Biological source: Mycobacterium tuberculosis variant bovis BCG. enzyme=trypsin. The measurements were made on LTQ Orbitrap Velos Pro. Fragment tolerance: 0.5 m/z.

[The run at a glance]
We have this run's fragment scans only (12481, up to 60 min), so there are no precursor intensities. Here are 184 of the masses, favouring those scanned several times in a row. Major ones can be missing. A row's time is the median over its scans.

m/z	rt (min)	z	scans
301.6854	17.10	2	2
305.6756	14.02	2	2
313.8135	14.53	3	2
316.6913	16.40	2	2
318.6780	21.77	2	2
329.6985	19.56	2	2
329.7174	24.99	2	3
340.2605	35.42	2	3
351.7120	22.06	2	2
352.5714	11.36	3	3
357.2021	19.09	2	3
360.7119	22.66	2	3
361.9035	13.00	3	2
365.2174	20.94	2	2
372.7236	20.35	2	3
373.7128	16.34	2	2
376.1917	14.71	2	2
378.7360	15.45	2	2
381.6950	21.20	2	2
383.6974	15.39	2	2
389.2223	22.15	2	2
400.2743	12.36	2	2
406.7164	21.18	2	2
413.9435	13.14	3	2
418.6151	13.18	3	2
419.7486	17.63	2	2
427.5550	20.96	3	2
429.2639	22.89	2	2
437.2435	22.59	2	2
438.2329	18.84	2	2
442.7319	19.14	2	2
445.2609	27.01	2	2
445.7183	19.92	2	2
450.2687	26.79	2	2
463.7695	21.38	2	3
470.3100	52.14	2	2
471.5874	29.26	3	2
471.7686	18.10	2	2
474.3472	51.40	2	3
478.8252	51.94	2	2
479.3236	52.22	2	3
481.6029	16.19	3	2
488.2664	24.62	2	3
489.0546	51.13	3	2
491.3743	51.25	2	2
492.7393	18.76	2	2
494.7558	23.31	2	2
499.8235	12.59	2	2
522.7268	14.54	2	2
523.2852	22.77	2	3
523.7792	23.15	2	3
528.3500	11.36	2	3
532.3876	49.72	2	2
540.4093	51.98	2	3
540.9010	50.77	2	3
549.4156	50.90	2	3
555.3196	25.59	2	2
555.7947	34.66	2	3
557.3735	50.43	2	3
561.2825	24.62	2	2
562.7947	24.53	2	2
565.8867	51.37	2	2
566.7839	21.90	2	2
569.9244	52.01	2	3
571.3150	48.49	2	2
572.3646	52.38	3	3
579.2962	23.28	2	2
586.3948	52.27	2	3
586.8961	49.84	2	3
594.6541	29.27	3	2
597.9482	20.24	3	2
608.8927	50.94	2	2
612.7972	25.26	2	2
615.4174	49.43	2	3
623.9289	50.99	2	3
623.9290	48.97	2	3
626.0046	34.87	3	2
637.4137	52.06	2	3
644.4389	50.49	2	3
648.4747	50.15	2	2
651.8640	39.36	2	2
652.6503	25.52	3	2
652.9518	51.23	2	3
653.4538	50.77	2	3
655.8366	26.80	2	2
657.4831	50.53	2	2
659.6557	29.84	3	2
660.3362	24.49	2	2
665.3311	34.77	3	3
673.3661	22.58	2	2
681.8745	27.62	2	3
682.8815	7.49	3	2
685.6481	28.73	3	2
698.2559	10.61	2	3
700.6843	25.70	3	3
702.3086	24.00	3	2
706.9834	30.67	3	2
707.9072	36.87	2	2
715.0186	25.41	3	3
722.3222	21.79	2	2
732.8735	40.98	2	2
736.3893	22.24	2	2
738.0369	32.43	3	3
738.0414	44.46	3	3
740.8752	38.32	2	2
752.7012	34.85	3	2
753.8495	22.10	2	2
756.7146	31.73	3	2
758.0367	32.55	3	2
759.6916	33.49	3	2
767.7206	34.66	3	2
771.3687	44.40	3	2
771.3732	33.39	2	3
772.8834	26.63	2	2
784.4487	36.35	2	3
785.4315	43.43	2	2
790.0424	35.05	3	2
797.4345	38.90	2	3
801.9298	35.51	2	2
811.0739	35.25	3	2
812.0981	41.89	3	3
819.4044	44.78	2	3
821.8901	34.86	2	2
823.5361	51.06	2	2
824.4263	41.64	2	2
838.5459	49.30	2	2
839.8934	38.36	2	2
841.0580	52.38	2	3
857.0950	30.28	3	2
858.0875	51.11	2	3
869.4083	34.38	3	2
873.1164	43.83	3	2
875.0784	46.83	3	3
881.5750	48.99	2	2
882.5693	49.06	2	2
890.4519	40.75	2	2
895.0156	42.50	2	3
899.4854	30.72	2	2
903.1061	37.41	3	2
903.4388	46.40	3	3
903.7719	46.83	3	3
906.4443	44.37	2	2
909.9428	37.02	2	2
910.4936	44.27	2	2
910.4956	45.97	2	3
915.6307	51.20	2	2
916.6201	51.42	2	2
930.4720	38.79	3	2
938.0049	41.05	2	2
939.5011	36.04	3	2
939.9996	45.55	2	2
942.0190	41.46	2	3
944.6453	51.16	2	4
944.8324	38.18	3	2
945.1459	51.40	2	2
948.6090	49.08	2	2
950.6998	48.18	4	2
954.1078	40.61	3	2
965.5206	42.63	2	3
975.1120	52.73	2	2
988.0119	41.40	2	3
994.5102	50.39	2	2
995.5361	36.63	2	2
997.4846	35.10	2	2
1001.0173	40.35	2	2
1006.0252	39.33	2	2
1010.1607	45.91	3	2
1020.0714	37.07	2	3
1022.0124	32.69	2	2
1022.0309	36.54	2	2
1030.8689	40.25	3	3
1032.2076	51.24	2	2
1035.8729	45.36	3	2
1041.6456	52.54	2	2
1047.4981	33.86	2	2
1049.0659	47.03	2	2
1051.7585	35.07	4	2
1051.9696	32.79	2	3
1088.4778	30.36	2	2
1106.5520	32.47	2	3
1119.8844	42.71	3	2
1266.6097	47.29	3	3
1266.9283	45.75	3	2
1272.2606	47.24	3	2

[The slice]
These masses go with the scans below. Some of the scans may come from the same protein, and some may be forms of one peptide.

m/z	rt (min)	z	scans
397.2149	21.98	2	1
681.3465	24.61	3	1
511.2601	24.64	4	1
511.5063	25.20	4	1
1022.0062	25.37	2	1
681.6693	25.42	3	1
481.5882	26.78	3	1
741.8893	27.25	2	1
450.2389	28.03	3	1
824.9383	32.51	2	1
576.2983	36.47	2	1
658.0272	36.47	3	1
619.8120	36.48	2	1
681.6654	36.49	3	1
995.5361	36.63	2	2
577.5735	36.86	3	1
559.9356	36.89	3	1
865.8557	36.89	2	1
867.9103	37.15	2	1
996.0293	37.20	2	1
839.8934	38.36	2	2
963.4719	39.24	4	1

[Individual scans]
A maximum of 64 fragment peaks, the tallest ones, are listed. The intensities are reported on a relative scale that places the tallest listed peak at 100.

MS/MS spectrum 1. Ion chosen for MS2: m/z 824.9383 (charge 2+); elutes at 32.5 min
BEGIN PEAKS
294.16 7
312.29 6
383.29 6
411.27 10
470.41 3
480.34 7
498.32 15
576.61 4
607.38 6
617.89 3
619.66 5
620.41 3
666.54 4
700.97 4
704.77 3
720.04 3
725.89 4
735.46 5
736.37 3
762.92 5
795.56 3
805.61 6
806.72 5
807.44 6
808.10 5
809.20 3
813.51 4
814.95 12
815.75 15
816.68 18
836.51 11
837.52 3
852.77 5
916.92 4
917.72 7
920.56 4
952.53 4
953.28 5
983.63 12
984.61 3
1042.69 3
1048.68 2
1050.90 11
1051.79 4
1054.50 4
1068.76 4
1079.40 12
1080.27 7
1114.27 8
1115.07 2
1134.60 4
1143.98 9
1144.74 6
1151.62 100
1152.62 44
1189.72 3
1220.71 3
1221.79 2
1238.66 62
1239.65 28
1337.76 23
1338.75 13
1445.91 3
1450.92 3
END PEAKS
Top candidate: PTIVSPAFTQFQQGK - 99%
Protein: UPF0182 protein Rv3193c (Rv3193c, P9WFL3)
Peak labels: 1151.62 (y10), 1238.66 (y11), 1152.62 (y10 isotope), 1239.65 (y11 isotope), 1337.76 (y12), 498.32 (b5), 815.75 (prec-H2O 2+), 1338.75 (y12 isotope), 983.63 (y8), 836.51 (y7), 411.27 (b4), 294.16 (b3-H2O), 480.34 (b5-H2O), 312.29 (b3), 383.29 (a4), 607.38 (y5), 735.46 (y6), 813.51 (b8), 1134.60 (y10-NH3), 666.54 (b7), 1054.50 (y9), 1450.92 (y13), 837.52 (y7 isotope), 1220.71 (y11-H2O), 470.41 (a5), 984.61 (y8 isotope), 795.56 (b8-H2O), 736.37 (y6 isotope), 1445.91 (b13), 1042.69 (b10), 1189.72 (b11), 1221.79 (y11-H2O isotope)

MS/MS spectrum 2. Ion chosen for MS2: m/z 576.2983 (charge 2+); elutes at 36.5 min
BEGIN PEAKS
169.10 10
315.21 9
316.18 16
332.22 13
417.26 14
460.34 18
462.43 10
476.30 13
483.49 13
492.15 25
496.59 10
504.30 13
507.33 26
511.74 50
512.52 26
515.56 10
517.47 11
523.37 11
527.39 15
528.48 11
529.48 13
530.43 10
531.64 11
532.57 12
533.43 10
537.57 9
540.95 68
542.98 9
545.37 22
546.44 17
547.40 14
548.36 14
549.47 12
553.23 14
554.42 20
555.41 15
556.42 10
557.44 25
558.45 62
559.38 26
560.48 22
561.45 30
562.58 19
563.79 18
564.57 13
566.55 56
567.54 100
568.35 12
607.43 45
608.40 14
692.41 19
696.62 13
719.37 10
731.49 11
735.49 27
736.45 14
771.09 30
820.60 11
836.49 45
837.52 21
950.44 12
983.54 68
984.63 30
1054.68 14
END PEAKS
Against scan 1, this peptide measures about 497.28 Da lighter. Recurring here: that scan's y5, y6, y7, y8 and y9. Moved by the same mass: scan 1's b7 to 169.10 (b2 here), b8 to 316.18 (b3 here), b10 to 545.37 (b5 here), b11 to 692.41 (b6 here).
Top candidate: PAFTQFQQGK - 99%
Protein: UPF0182 protein Rv3193c (Rv3193c, P9WFL3)
Peak labels: 567.54 (prec-H2O 2+), 983.54 (y8), 836.49 (y7), 607.43 (y5), 984.63 (y8 isotope), 735.49 (y6), 545.37 (b5), 837.52 (y7 isotope), 692.41 (b6), 460.34 (y4), 316.18 (b3), 527.39 (b5-H2O), 1054.68 (y9), 736.45 (y6 isotope), 608.40 (y5 isotope), 417.26 (b4), 332.22 (y3), 820.60 (b7), 169.10 (b2), 315.21 (y3-NH3)

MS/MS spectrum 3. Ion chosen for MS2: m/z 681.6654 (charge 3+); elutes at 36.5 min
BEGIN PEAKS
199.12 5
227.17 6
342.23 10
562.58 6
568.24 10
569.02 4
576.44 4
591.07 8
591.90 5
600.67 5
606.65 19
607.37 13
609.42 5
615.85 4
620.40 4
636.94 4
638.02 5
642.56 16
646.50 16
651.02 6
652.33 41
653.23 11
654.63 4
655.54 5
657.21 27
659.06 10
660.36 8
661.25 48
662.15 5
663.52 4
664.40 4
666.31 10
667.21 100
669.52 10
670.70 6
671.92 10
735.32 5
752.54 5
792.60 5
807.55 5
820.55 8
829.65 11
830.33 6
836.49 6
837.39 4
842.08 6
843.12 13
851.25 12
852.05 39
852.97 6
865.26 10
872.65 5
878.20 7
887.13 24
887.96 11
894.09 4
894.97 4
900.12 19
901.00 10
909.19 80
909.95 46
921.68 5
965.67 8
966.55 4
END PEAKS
Top candidate: unknown

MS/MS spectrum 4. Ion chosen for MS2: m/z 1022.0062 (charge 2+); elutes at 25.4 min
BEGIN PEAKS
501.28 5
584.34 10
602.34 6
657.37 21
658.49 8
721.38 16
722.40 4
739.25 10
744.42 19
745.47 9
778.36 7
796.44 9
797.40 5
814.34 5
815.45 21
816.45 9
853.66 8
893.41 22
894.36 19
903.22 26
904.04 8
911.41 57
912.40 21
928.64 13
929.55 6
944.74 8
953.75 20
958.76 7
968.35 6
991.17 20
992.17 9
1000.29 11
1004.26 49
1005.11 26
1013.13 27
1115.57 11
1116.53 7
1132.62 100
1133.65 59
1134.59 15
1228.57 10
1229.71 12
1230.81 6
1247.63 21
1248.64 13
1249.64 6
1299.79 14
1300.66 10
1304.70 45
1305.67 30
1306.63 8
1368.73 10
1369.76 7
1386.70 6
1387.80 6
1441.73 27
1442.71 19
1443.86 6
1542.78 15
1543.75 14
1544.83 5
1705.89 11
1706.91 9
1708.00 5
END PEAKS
Top candidate: HTVYTHGN[Deamidated]GFIASPANTVR - 99%
Protein: UPF0182 protein Rv3193c (Rv3193c, P9WFL3)
Peak labels: 1132.62 (y11), 1133.65 (y11 isotope), 911.41 (b8), 1304.70 (y13), 1305.67 (y13 isotope), 1013.13 (prec-H2O 2+), 1441.73 (y14), 903.22 (y17 2+), 893.41 (b8-H2O), 1247.63 (y12), 912.40 (b8 isotope), 657.37 (y6), 815.45 (y8), 953.75 (y18 2+), 1442.71 (y14 isotope), 744.42 (y7), 721.38 (b6-H2O), 1542.78 (y15), 1543.75 (y15 isotope), 928.64 (y9), 1248.64 (y12 isotope), 1229.71 (y12-H2O), 1705.89 (y16), 1115.57 (b10 or y11-NH3), 1228.57 (b11), 739.25 (b6), 1368.73 (b13-H2O), 584.34 (b5-H2O), 796.44 (b7), 816.45 (y8 isotope), 745.47 (y7 isotope), 1706.91 (y16 isotope), 853.66 (y16 2+), 658.49 (y6 isotope), 778.36 (b7-H2O), 929.55 (y9 isotope), 602.34 (b5), 1230.81 (y12-H2O isotope), 1387.80 (b13 isotope), 968.35 (b9), 1386.70 (b13), 501.28 (b4), 722.40 (b6-H2O isotope)

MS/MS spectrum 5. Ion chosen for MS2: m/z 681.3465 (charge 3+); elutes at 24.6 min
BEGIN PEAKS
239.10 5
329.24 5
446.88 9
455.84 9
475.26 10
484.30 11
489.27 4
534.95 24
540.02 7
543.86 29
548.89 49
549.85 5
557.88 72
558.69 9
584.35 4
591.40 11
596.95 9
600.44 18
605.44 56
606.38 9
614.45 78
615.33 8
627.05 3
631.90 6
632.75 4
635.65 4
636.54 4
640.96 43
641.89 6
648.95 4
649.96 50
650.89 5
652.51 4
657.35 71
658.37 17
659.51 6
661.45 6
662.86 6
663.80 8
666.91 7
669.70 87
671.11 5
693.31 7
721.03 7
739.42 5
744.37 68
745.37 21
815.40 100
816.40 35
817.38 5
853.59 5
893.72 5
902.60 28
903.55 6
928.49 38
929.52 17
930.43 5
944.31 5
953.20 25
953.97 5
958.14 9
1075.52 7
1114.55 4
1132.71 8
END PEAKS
Relative to scan 4, the neutral mass is about 0.98 Da lighter. The peaks in common include that scan's b6, y6, y7, y8, y9 and y11.
Top candidate: HTVYTHGNGFIASPANTVR - 99%
Protein: UPF0182 protein Rv3193c (Rv3193c, P9WFL3)
Peak labels: 815.40 (y8), 614.45 (b11 2+), 557.88 (b10 2+), 657.35 (y6), 744.37 (y7), 605.44 (b11-H2O 2+), 649.96 (b12 2+), 548.89 (b10-H2O 2+), 640.96 (b12-H2O 2+), 928.49 (y9), 816.40 (y8 isotope), 902.60 (y17 2+), 953.20 (y18 2+), 745.37 (y7 isotope), 658.37 (y6 isotope), 929.52 (y9 isotope), 484.30 (b9 2+), 475.26 (b9-H2O 2+ or y14-H2O 3+), 455.84 (b8 2+ or y9-H2O 2+), 446.88 (b8-H2O 2+), 1132.71 (y11), 693.31 (b13 2+), 721.03 (y14 2+), 1075.52 (y10), 329.24 (y6 2+), 239.10 (b2), 739.42 (b6), 489.27 (y4), 652.51 (y13 2+)

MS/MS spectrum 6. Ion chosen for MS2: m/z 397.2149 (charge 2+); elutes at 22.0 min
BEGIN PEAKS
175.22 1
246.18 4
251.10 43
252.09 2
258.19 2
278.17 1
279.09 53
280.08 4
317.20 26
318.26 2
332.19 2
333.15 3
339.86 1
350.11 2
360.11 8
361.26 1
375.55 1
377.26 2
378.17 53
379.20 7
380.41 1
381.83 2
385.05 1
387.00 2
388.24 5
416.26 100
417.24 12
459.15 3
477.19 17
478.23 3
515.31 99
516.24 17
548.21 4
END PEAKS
Top candidate: DYVVAAR - 99%
Protein: UPF0182 protein Rv3193c (Rv3193c, P9WFL3)
Peak labels: 416.26 (y4), 515.31 (y5), 378.17 (b3), 279.09 (b2), 251.10 (a2), 317.20 (y3), 477.19 (b4), 516.24 (y5 isotope), 417.24 (y4 isotope), 360.11 (b3-H2O), 379.20 (b3 isotope), 388.24 (prec-H2O 2+), 548.21 (b5), 246.18 (y2), 459.15 (b4-H2O), 478.23 (b4 isotope), 361.26 (b3-H2O isotope)

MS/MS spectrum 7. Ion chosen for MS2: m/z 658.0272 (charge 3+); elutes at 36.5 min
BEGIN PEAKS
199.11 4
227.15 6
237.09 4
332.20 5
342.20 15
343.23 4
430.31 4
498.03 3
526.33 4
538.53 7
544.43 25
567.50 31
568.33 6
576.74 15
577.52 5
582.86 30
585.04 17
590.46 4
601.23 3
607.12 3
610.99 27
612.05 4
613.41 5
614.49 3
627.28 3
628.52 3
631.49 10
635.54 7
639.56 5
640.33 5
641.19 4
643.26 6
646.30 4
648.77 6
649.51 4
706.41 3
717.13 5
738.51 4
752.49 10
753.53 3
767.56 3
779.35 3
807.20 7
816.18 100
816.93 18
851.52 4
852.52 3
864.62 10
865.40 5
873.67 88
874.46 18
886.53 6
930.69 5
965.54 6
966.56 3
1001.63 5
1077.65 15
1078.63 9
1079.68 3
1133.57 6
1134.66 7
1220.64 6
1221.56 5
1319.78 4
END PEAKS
Top candidate: LLDPTIVSPAFT[Dehydrated]QFQQGK - 70% or none of these - 30%
Protein: UPF0182 protein Rv3193c (Rv3193c, P9WFL3), if the peptide is right
Peak labels: 816.18 (y15 2+), 873.67 (y16 2+), 567.50 (y10 2+), 610.99 (y11 2+), 342.20 (b3), 864.62 (y16-H2O 2+), 752.49 (b7), 1133.57 (y10), 1220.64 (y11), 965.54 (y8), 227.15 (b2), 717.13 (y13 2+), 1221.56 (y11 isotope), 332.20 (y3), 199.11 (a2), 1319.78 (y12), 753.53 (b7 isotope), 767.56 (y14 2+), 966.56 (y8 isotope)

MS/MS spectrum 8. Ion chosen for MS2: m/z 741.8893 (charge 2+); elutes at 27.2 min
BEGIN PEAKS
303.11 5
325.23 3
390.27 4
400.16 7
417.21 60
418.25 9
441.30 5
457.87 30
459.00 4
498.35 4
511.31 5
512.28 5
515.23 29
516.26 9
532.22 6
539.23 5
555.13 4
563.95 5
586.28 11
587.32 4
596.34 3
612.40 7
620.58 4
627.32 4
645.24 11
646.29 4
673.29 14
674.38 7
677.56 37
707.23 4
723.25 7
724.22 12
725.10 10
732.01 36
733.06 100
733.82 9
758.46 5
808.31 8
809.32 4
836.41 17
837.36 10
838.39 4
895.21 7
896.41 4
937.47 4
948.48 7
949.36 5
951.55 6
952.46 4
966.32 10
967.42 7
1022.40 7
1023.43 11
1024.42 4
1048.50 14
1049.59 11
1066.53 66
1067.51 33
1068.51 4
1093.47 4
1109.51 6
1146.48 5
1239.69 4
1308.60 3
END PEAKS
Top candidate: ELNPDRLIDNQR - 99%
Protein: UPF0182 protein Rv3193c (Rv3193c, P9WFL3)
Peak labels: 733.06 (prec-H2O 2+), 1066.53 (b9), 417.21 (y3), 677.56 (y11 2+), 1067.51 (b9 isotope), 457.87 (y7 2+), 515.23 (y8 2+ or y4-NH3), 1048.50 (b9-H2O), 645.24 (y5), 1049.59 (b9-H2O isotope), 418.25 (y3 isotope), 400.16 (y3-NH3), 951.55 (b8), 1109.51 (y9-NH3), 532.22 (y4), 563.95 (y9 2+), 758.46 (y6), 303.11 (y2), 952.46 (b8 isotope), 646.29 (y5 isotope), 627.32 (y5-H2O), 707.23 (b6-H2O), 1308.60 (b11)

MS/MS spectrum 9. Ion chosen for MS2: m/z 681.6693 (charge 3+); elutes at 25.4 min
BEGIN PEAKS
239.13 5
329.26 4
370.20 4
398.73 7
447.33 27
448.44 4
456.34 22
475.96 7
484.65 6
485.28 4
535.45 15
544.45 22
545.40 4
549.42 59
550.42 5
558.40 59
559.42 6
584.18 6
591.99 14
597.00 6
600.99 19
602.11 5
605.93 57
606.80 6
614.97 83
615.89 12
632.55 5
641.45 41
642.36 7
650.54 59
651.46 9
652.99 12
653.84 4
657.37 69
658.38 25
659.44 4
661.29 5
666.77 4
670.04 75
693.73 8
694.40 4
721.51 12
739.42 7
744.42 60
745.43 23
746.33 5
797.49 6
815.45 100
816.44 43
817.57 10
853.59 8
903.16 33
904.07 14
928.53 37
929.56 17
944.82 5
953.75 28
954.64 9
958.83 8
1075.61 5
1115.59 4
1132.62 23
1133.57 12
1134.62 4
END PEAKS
The same neutral mass as scan 4, at another charge and at about the same time. Recurring here: scan 4's y6, y7, y8, y9, y11, y16 2+, y17 2+ and y18 2+.
Top candidate: HTVYTHGN[Deamidated]GFIASPANTVR - 98%
Protein: UPF0182 protein Rv3193c (Rv3193c, P9WFL3)
Peak labels: 815.45 (y8), 614.97 (b11 2+), 657.37 (y6), 744.42 (y7), 650.54 (b12 2+), 558.40 (b10 2+), 549.42 (b10-H2O 2+), 605.93 (b11-H2O 2+), 816.44 (y8 isotope), 641.45 (b12-H2O 2+), 928.53 (y9), 903.16 (y17 2+), 953.75 (y18 2+), 658.38 (y6 isotope), 1132.62 (y11), 745.43 (y7 isotope), 456.34 (b8 2+ or y9-NH3 2+), 929.56 (y9 isotope), 1133.57 (y11 isotope), 721.51 (y14 2+), 652.99 (y13 2+), 853.59 (y16 2+), 693.73 (b13 2+), 739.42 (b6), 398.73 (b7 2+), 484.65 (b9 2+), 797.49 (y8-H2O), 239.13 (b2), 1075.61 (y10), 370.20 (b6 2+), 329.26 (y6 2+)

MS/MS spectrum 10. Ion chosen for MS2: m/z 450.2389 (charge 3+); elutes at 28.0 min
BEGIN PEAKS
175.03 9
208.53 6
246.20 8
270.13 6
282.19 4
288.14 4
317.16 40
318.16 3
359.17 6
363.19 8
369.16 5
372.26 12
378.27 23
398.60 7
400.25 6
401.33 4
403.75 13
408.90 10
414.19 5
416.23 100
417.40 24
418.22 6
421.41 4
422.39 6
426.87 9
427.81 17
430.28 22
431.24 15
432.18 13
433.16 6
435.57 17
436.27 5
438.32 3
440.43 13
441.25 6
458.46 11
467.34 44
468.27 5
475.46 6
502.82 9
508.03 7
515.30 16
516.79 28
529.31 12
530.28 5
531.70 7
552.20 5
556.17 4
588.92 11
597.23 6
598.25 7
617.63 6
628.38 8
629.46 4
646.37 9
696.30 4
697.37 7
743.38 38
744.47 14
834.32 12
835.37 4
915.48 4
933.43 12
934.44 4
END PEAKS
Relative to scan 6, the neutral mass is about 555.28 Da heavier. Recurring here: that scan's y2, y3, y4 and y5. Shifted by that mass: that scan's b2 to 834.32 (b7 here), b3 to 933.43 (b8 here).
Top candidate: N[Deamidated]GNLRDYVVAAR - 95%
Protein: UPF0182 protein Rv3193c (Rv3193c, P9WFL3)
Peak labels: 416.23 (y4), 467.34 (b8 2+), 317.16 (y3), 516.79 (b9 2+), 417.40 (y4 isotope), 515.30 (y5), 933.43 (b8), 834.32 (b7), 588.92 (y10 2+), 408.90 (b7-H2O 2+), 175.03 (y1), 246.20 (y2), 531.70 (y9 2+), 400.25 (b4), 475.46 (y8 2+), 552.20 (b10 2+), 835.37 (b7 isotope), 934.44 (b8 isotope), 556.17 (b5)

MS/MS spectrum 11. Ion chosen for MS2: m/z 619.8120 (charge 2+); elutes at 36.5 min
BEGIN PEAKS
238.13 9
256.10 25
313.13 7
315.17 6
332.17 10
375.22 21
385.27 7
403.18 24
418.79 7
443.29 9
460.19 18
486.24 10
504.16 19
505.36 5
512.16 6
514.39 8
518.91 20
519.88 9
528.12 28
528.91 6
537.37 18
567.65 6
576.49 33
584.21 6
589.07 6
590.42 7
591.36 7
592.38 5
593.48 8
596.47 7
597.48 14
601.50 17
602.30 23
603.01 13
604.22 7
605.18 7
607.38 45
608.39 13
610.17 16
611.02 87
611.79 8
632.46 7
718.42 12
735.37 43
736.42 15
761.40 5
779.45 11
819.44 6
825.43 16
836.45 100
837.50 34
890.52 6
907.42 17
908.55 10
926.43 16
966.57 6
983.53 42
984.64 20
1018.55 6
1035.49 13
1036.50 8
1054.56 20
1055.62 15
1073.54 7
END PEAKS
Relative to scan 2, the neutral mass is about 87.03 Da heavier. The peaks in common include scan 2's y3, y4, y5, y6, y7, y8 and y9. Moved by the same mass: scan 2's b2 to 256.10 (b3 here), b3 to 403.18 (b4 here), b4 to 504.16 (b5 here), b6 to 779.45 (b7 here), b7 to 907.42 (b8 here).
Top candidate: SPAFTQFQQGK - 99%
Protein: UPF0182 protein Rv3193c (Rv3193c, P9WFL3)
Peak labels: 836.45 (y7), 611.02 (prec-H2O 2+), 607.38 (y5), 735.37 (y6), 983.53 (y8), 837.50 (y7 isotope), 576.49 (y10 2+), 256.10 (b3), 403.18 (b4), 375.22 (a4), 984.64 (y8 isotope), 1054.56 (y9), 504.16 (b5), 460.19 (y4), 907.42 (b8), 1055.62 (y9 isotope), 736.42 (y6 isotope), 1035.49 (b9), 608.39 (y5 isotope), 779.45 (b7), 332.17 (y3), 908.55 (b8 isotope), 486.24 (b5-H2O), 443.29 (y4-NH3), 238.13 (b3-H2O), 385.27 (b4-H2O), 418.79 (y7 2+), 819.44 (y7-NH3), 890.52 (b8-NH3), 1018.55 (b9-NH3), 315.17 (y3-NH3), 505.36 (b5 isotope), 761.40 (b7-H2O)

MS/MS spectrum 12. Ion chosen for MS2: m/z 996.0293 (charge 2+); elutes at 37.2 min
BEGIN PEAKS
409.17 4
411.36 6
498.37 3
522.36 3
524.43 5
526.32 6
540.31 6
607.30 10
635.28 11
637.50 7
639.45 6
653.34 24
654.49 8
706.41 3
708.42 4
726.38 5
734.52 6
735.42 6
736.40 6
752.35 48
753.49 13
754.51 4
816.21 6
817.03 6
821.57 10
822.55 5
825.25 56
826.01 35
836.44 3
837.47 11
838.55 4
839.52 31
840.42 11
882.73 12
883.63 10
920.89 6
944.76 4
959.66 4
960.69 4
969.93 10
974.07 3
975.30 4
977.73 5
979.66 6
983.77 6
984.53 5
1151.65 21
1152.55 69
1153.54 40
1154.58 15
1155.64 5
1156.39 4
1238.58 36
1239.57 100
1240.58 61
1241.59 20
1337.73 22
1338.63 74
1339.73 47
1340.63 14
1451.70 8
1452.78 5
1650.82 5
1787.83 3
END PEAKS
Top candidate: LLDPTIVSPAFTQ[Deamidated]FQQGK - 80% or LLDPTIVSPAFTQFQQ[Deamidated]GK - 10% or LLDPTIVSPAFTQFQ[Deamidated]QGK - 10%
Protein: UPF0182 protein Rv3193c (Rv3193c, P9WFL3)
Peak labels (best match): 1239.57 (y11), 1338.63 (y12), 1152.55 (y10), 1240.58 (y11 isotope), 825.25 (y15 2+), 752.35 (b7), 1339.73 (y12 isotope), 1153.54 (y10 isotope), 839.52 (b8), 653.34 (b6), 753.49 (b7 isotope), 882.73 (y16 2+), 840.42 (b8 isotope), 837.47 (y7), 635.28 (b6-H2O), 607.30 (y5), 821.57 (b8-H2O), 654.49 (b6 isotope), 1451.70 (y13), 734.52 (b7-H2O), 736.40 (y6), 411.36 (a4), 540.31 (b5), 1452.78 (y13 isotope), 822.55 (b8-H2O isotope), 726.38 (y13 2+), 838.55 (y7 isotope), 522.36 (b5-H2O), 1787.83 (b16)

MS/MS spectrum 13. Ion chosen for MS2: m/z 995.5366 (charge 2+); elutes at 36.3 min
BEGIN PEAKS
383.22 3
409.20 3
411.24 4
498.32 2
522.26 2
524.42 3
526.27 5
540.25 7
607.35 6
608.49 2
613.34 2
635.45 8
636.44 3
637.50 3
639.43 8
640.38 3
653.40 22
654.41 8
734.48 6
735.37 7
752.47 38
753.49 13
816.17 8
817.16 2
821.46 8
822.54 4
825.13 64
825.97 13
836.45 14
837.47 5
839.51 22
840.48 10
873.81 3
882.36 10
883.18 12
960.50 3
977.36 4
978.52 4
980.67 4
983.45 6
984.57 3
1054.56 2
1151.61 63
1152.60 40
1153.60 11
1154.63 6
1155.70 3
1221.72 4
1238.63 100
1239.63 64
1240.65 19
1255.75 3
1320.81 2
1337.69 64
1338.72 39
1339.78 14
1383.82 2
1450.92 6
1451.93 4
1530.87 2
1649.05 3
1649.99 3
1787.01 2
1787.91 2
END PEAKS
Against scan 1, the neutral mass is about 341.20 Da heavier. The peaks in common include that scan's y6, y7, y8, y9, y10, y11, y12 and y13. Shifted by that mass: scan 1's b3 to 653.40 (b6 here), b4 to 752.47 (b7 here), b5 to 839.51 (b8 here), b8 to 1154.63 (b11 here), b10 to 1383.82 (b13 here).
Top candidate: LLDPTIVSPAFTQFQQGK - 99%
Protein: UPF0182 protein Rv3193c (Rv3193c, P9WFL3)
Peak labels: 1238.63 (y11), 825.13 (y15 2+), 1239.63 (y11 isotope), 1337.69 (y12), 1151.61 (y10), 1152.60 (y10 isotope), 1338.72 (y12 isotope), 752.47 (b7), 653.40 (b6), 839.51 (b8), 836.45 (y7), 753.49 (b7 isotope), 882.36 (y16 2+), 840.48 (b8 isotope), 816.17 (y15-H2O 2+), 635.45 (b6-H2O), 654.41 (b6 isotope), 821.46 (b8-H2O), 735.37 (y6), 540.25 (b5), 1450.92 (y13), 1154.63 (b11), 734.48 (b7-H2O), 983.45 (y8), 607.35 (y5), 837.47 (y7 isotope), 411.24 (a4), 1451.93 (y13 isotope), 822.54 (b8-H2O isotope), 984.57 (y8 isotope), 1155.70 (b11 isotope), 1255.75 (b12), 636.44 (b6-H2O isotope), 608.49 (y5 isotope), 1530.87 (b14), 1787.01 (b16), 1383.82 (b13), 1787.91 (b16 isotope), 522.26 (b5-H2O), 1054.56 (y9)

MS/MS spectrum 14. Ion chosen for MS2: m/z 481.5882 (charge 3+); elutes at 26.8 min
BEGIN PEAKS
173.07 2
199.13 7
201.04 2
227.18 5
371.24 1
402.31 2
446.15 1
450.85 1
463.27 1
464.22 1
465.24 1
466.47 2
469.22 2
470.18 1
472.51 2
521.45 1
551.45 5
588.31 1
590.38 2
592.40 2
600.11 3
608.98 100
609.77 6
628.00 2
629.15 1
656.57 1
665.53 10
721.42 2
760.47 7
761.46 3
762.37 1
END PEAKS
Top candidate: LIDNQRDWINR - 99%
Protein: UPF0182 protein Rv3193c (Rv3193c, P9WFL3)
Peak labels: 608.98 (y9 2+), 665.53 (y10 2+), 199.13 (a2), 227.18 (b2), 551.45 (y8 2+)

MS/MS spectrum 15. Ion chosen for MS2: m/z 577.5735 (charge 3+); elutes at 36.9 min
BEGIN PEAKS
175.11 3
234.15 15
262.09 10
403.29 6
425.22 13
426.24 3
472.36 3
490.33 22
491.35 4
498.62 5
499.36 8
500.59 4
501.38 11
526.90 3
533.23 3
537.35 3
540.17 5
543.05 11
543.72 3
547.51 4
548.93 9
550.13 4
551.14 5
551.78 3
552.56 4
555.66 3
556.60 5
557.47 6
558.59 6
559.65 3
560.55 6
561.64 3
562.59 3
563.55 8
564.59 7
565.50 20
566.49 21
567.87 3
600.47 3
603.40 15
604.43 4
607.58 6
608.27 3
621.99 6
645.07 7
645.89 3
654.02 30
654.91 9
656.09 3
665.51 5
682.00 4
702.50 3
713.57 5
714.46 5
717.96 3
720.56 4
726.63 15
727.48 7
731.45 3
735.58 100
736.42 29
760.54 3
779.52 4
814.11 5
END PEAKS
Top candidate: NFYYFPDQLSIDR plus an iron(III) ion in place of three protons (+52.911 Da), site not determined - 90%
Protein: UPF0182 protein Rv3193c (Rv3193c, P9WFL3)
Peak labels: 735.58 (y11 2+), 654.02 (y10 2+), 490.33 (y4), 603.40 (y5), 234.15 (a2), 425.22 (b3), 262.09 (b2), 403.29 (y3), 604.43 (y5 isotope), 491.35 (y4 isotope), 175.11 (y1), 426.24 (b3 isotope), 731.45 (y6)

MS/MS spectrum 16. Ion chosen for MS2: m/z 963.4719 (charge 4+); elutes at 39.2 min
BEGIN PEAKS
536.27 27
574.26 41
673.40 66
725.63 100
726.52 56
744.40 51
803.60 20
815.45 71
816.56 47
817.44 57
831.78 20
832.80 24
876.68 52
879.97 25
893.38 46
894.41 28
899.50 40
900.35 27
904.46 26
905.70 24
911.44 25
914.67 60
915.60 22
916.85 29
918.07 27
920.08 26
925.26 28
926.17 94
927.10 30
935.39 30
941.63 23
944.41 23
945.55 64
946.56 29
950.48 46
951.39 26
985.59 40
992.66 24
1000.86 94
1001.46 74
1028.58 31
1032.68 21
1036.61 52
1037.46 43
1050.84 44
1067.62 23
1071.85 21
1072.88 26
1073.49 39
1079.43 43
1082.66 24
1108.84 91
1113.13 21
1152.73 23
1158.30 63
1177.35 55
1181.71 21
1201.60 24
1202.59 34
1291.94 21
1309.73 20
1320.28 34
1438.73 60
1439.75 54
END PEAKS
Top candidate: GIANDPNQN[Deamidated]GGYPEFLVNVVGANGTVVSDGPAPLDQPR isolated at M+1 - 30% or GIANDPNQNGGYPEFLVNVVGAN[Deamidated]GTVVSDGPAPLDQPR isolated at M+1 - 10% or GIAN[Deamidated]DPNQNGGYPEFLVNVVGANGTVVSDGPAPLDQPR isolated at M+1 - 5% or GIANDPN[Deamidated]QNGGYPEFLVNVVGANGTVVSDGPAPLDQPR isolated at M+1 - 5% or none of these - 50%
Protein: UPF0182 protein Rv3193c (Rv3193c, P9WFL3), if the peptide is right
Peak labels (best match): 1000.86 (b19 2+), 893.38 (y8), 950.48 (y9), 1050.84 (b20 2+), 1079.43 (b21 2+), 1202.59 (b12), 925.26 (b9 or y19 2+), 894.41 (y8 isotope), 951.39 (y9 isotope), 1152.73 (y11)

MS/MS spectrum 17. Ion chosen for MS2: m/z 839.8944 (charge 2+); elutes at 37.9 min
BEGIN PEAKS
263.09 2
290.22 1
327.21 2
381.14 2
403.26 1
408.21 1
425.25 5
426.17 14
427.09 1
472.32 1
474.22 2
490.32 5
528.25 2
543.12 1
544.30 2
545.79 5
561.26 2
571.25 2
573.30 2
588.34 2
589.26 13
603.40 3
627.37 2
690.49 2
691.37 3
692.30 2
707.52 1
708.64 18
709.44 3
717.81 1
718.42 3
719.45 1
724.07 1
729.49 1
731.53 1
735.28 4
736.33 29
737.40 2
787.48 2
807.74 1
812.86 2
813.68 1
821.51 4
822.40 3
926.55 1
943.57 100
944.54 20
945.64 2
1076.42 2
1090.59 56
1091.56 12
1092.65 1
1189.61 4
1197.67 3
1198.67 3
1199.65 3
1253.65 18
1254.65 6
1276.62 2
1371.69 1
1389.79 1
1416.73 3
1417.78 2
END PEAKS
Compared with scan 15, this peptide measures about 51.92 Da lighter. The peaks in common include that scan's y3, y4 and y5.
Top candidate: N[Deamidated]FYYFPDQLSIDR - 98%
Protein: UPF0182 protein Rv3193c (Rv3193c, P9WFL3)
Peak labels: 943.57 (y8), 1090.59 (y9), 736.33 (b5), 944.54 (y8 isotope), 708.64 (y11 2+), 1253.65 (y10), 426.17 (b3), 589.26 (b4), 1091.56 (y9 isotope), 1254.65 (y10 isotope), 490.32 (y4), 545.79 (y9 2+), 1189.61 (b9), 603.40 (y5), 718.42 (b5-H2O), 1416.73 (y11), 561.26 (a4), 1417.78 (y11 isotope), 737.40 (b5 isotope), 1276.62 (b10), 427.09 (b3 isotope), 403.26 (y3), 290.22 (y2)

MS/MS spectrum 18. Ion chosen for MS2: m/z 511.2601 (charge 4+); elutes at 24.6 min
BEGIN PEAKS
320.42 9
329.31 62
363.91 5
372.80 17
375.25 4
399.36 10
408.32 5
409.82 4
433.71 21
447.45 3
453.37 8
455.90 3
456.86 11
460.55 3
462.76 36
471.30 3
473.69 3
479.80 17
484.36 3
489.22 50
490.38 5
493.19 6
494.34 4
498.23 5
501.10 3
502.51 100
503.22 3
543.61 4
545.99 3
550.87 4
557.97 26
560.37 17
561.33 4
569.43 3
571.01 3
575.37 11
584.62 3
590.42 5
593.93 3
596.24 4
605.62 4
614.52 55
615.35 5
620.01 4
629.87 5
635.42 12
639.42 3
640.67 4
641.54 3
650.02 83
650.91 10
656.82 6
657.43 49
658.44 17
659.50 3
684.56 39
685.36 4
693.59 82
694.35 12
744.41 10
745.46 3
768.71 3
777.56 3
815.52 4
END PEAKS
Same neutral mass as scan 5, in a different charge state and at about the same time. Shared peaks include that scan's b11 2+, b12 2+, b13 2+, y4, y6, y6 2+, y7 and y8.
Top candidate: HTVYTHGNGFIASPANTVR - 99%
Protein: UPF0182 protein Rv3193c (Rv3193c, P9WFL3)
Peak labels: 650.02 (b12 2+), 693.59 (b13 2+), 329.31 (y6 2+), 614.52 (b11 2+), 489.22 (y4), 657.43 (y6), 684.56 (b13-H2O 2+), 462.76 (b13 3+), 557.97 (b10 2+ or y11-H2O 2+), 433.71 (b12 3+), 658.44 (y6 isotope), 560.37 (y5), 372.80 (y7 2+), 744.41 (y7), 490.38 (y4 isotope), 375.25 (y3), 561.33 (y5 isotope), 815.52 (y8), 745.46 (y7 isotope)

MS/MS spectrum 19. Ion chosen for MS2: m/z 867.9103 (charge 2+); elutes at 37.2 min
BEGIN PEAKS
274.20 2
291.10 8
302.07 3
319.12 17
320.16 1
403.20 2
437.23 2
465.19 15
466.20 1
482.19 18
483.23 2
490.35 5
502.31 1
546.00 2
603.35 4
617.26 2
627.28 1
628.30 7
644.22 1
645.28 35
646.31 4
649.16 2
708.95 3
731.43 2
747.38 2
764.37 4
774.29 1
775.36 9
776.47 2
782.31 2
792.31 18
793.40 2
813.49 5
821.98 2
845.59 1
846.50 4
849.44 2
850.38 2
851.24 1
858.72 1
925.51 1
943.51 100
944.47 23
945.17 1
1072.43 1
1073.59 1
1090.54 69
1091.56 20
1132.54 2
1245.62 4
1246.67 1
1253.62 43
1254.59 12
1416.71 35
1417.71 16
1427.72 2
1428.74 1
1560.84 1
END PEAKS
Compared with scan 15, the neutral mass is about 4.11 Da heavier. Shared peaks include scan 15's y3, y4 and y5.
Top candidate: [Carbamidomethyl]-NFYYFPDQLSIDR - 85% or none of these - 15%
Protein: UPF0182 protein Rv3193c (Rv3193c, P9WFL3)
Peak labels: 943.51 (y8), 1090.54 (y9), 1253.62 (y10), 645.28 (b4), 1416.71 (y11), 944.47 (y8 isotope), 1091.56 (y9 isotope), 482.19 (b3), 792.31 (b5), 319.12 (b2), 1417.71 (y11 isotope), 465.19 (b3-NH3), 1254.59 (y10 isotope), 775.36 (b5-NH3), 291.10 (a2), 628.30 (b4-NH3), 490.35 (y4), 764.37 (a5), 646.31 (b4 isotope), 1245.62 (b9), 846.50 (y7), 603.35 (y5), 302.07 (b2-NH3), 708.95 (y11 2+), 793.40 (b5 isotope), 483.23 (b3 isotope), 403.20 (y3), 776.47 (b5-NH3 isotope), 1427.72 (b11-H2O), 466.20 (b3-NH3 isotope), 1246.67 (b9 isotope)

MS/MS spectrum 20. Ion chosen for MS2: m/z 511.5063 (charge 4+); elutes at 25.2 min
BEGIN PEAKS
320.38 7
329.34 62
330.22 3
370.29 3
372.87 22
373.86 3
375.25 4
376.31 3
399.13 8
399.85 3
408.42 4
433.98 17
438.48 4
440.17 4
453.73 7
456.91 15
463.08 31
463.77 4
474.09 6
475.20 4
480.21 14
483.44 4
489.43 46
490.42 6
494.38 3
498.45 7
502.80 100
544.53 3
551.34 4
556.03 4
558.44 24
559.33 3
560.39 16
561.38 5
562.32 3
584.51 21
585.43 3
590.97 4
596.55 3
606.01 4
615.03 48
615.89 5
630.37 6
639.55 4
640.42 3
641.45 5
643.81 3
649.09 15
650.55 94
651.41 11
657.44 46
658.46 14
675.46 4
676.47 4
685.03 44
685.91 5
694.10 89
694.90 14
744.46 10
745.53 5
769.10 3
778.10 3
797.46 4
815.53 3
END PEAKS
The same neutral mass as scan 4, at another charge and at about the same time. Shared peaks include scan 4's y6, y7 and y8.
Top candidate: HTVYTHGN[Deamidated]GFIASPANTVR - 85% or none of these - 15%
Protein: UPF0182 protein Rv3193c (Rv3193c, P9WFL3)
Peak labels: 650.55 (b12 2+), 694.10 (b13 2+), 329.34 (y6 2+), 615.03 (b11 2+), 657.44 (y6), 489.43 (y4), 685.03 (b13-H2O 2+), 463.08 (b13 3+), 558.44 (b10 2+), 372.87 (y7 2+ or b10 3+), 433.98 (b12 3+), 560.39 (y5), 658.46 (y6 isotope), 744.46 (y7), 399.13 (b7 2+), 490.42 (y4 isotope), 561.38 (y5 isotope), 745.53 (y7 isotope), 375.25 (y3), 815.53 (y8)

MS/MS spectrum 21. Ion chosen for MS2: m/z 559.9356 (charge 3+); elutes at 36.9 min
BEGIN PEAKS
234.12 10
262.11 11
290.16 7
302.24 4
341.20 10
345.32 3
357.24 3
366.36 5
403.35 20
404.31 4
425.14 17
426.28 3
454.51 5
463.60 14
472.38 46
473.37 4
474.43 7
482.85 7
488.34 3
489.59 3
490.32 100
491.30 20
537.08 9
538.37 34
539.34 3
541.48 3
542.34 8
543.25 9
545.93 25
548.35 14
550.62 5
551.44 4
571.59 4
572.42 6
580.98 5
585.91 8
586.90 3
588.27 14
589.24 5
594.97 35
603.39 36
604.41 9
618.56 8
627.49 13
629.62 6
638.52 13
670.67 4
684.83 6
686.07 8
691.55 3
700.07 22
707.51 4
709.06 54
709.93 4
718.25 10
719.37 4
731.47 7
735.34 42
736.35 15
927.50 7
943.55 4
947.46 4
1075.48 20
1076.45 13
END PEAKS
Compared with scan 19, the neutral mass is about 57.02 Da lighter. Shared peaks include that scan's y3, y4, y5, y8 and y11 2+. Moved by the same mass: scan 19's b2 to 262.11, b3 to 425.14, b4 to 588.27, b5 to 735.34.
Top candidate: NFYYFPDQLSIDR - 99%
Protein: UPF0182 protein Rv3193c (Rv3193c, P9WFL3)
Peak labels: 490.32 (y4), 709.06 (y11 2+), 472.38 (y8 2+), 735.34 (b5), 603.39 (y5), 594.97 (b9 2+), 538.37 (b8 2+), 545.93 (y9 2+), 700.07 (y11-H2O 2+), 1075.48 (b8), 403.35 (y3), 491.30 (y4 isotope), 425.14 (b3), 736.35 (b5 isotope), 588.27 (b4), 638.52 (b10 2+), 627.49 (y10 2+), 1076.45 (b8 isotope), 262.11 (b2), 718.25 (b5-NH3), 234.12 (a2), 604.41 (y5 isotope), 585.91 (b9-H2O 2+), 618.56 (y10-H2O 2+), 731.47 (y6), 290.16 (y2), 366.36 (y6 2+), 589.24 (b4 isotope), 947.46 (b7), 302.24 (y5 2+), 943.55 (y8), 404.31 (y3 isotope), 719.37 (b5-NH3 isotope), 426.28 (b3 isotope)

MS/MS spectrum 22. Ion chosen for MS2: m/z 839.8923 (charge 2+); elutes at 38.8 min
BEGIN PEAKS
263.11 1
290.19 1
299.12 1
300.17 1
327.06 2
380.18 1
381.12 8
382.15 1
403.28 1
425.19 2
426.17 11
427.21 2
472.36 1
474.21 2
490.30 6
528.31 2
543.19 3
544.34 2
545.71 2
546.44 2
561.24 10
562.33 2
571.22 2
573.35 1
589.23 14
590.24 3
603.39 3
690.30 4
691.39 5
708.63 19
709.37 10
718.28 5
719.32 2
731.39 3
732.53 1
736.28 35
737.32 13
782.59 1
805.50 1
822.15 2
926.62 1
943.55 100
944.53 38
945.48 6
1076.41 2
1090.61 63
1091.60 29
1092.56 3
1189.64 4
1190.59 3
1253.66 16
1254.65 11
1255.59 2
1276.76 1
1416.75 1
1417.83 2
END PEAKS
The same precursor as scan 17. Recurring here: that scan's y2, y3, y4, y5, y8, y9, y9 2+ and y10.
Top candidate: N[Deamidated]FYYFPDQLSIDR - 98%
Protein: UPF0182 protein Rv3193c (Rv3193c, P9WFL3)
Peak labels: 943.55 (y8), 1090.61 (y9), 944.53 (y8 isotope), 736.28 (b5), 1091.60 (y9 isotope), 1253.66 (y10), 589.23 (b4), 737.32 (b5 isotope), 426.17 (b3), 1254.65 (y10 isotope), 561.24 (a4), 490.30 (y4), 718.28 (b5-H2O), 1189.64 (b9), 590.24 (b4 isotope), 603.39 (y5), 1190.59 (b9 isotope), 731.39 (y6), 545.71 (y9 2+), 427.21 (b3 isotope), 403.28 (y3), 290.19 (y2), 732.53 (y6 isotope)

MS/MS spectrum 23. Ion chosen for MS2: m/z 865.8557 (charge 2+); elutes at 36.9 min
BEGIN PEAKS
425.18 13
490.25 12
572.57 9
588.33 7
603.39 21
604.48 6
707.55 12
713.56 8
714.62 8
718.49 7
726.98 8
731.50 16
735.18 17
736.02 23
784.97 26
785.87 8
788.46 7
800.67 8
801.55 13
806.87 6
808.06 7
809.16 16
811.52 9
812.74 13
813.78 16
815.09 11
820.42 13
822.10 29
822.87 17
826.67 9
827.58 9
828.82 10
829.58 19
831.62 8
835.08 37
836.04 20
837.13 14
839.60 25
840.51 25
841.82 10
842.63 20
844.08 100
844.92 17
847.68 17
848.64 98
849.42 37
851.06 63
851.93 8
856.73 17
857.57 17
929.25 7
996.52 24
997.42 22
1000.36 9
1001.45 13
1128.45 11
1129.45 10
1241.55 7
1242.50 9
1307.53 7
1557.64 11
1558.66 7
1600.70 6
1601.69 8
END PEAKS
The same neutral mass as scan 15, in a different charge state and at about the same time. The peaks in common include that scan's b3, y4, y5 and y6.
Top candidate: NFYYFPDQLSIDR with an iron(III) ion in place of three protons (+52.911 Da) (unlocalised) - 90%
Protein: UPF0182 protein Rv3193c (Rv3193c, P9WFL3)
Peak labels: 996.52 (y8), 603.39 (y5), 856.73 (prec-H2O 2+), 735.18 (b5), 809.16 (y12 2+), 731.50 (y6), 425.18 (b3), 490.25 (y4), 1128.45 (b8), 1129.45 (b8 isotope), 572.57 (y9 2+), 1000.36 (b7), 714.62 (y6-NH3), 713.56 (y6-H2O), 718.49 (b5-NH3), 1241.55 (b9), 588.33 (b4), 604.48 (y5 isotope)

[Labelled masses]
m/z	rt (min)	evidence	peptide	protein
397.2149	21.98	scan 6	DYVVAAR	Rv3193c
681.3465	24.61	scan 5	HTVYTHGNGFIASPANTVR	Rv3193c
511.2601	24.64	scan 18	HTVYTHGNGFIASPANTVR	Rv3193c
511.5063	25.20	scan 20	HTVYTHGN[Deamidated]GFIASPANTVR	Rv3193c
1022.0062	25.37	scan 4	HTVYTHGN[Deamidated]GFIASPANTVR	Rv3193c
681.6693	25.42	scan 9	HTVYTHGN[Deamidated]GFIASPANTVR	Rv3193c
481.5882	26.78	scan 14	LIDNQRDWINR	Rv3193c
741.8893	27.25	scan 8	ELNPDRLIDNQR	Rv3193c
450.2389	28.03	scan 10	N[Deamidated]GNLRDYVVAAR	Rv3193c
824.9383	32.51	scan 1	PTIVSPAFTQFQQGK	Rv3193c
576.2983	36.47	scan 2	PAFTQFQQGK	Rv3193c
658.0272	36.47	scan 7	LLDPTIVSPAFT[Dehydrated]QFQQGK (uncertain)	Rv3193c, if the peptide is right
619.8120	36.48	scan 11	SPAFTQFQQGK	Rv3193c
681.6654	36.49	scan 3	unknown	-
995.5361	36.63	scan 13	LLDPTIVSPAFTQFQQGK	Rv3193c
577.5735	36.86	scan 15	NFYYFPDQLSIDR with an iron(III) ion in place of three protons (+52.911 Da) (unlocalised)	Rv3193c
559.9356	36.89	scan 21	NFYYFPDQLSIDR	Rv3193c
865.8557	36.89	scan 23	NFYYFPDQLSIDR + an iron(III) ion in place of three protons (+52.911 Da) (site open)	Rv3193c
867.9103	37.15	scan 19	[Carbamidomethyl]-NFYYFPDQLSIDR	Rv3193c
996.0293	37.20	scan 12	LLDPTIVSPAFTQ[Deamidated]FQQGK (site uncertain)	Rv3193c
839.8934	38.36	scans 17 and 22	N[Deamidated]FYYFPDQLSIDR	Rv3193c
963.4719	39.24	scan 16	GIANDPNQN[Deamidated]GGYPEFLVNVVGANGTVVSDGPAPLDQPR isolated at M+1 (only a guess)	Rv3193c, if the peptide is right

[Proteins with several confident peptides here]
- Scans 1, 2, 4, 5, 6, 8, 9, 10, 11, 12, 13, 14, 15, 17, 18, 19, 20, 21, 22 and 23: 10 peptides of UPF0182 protein Rv3193c (Rv3193c, P9WFL3). These scans cover residues 370-400 and 405-452 of its 992 residues. Scans 7 and 16 may belong here too.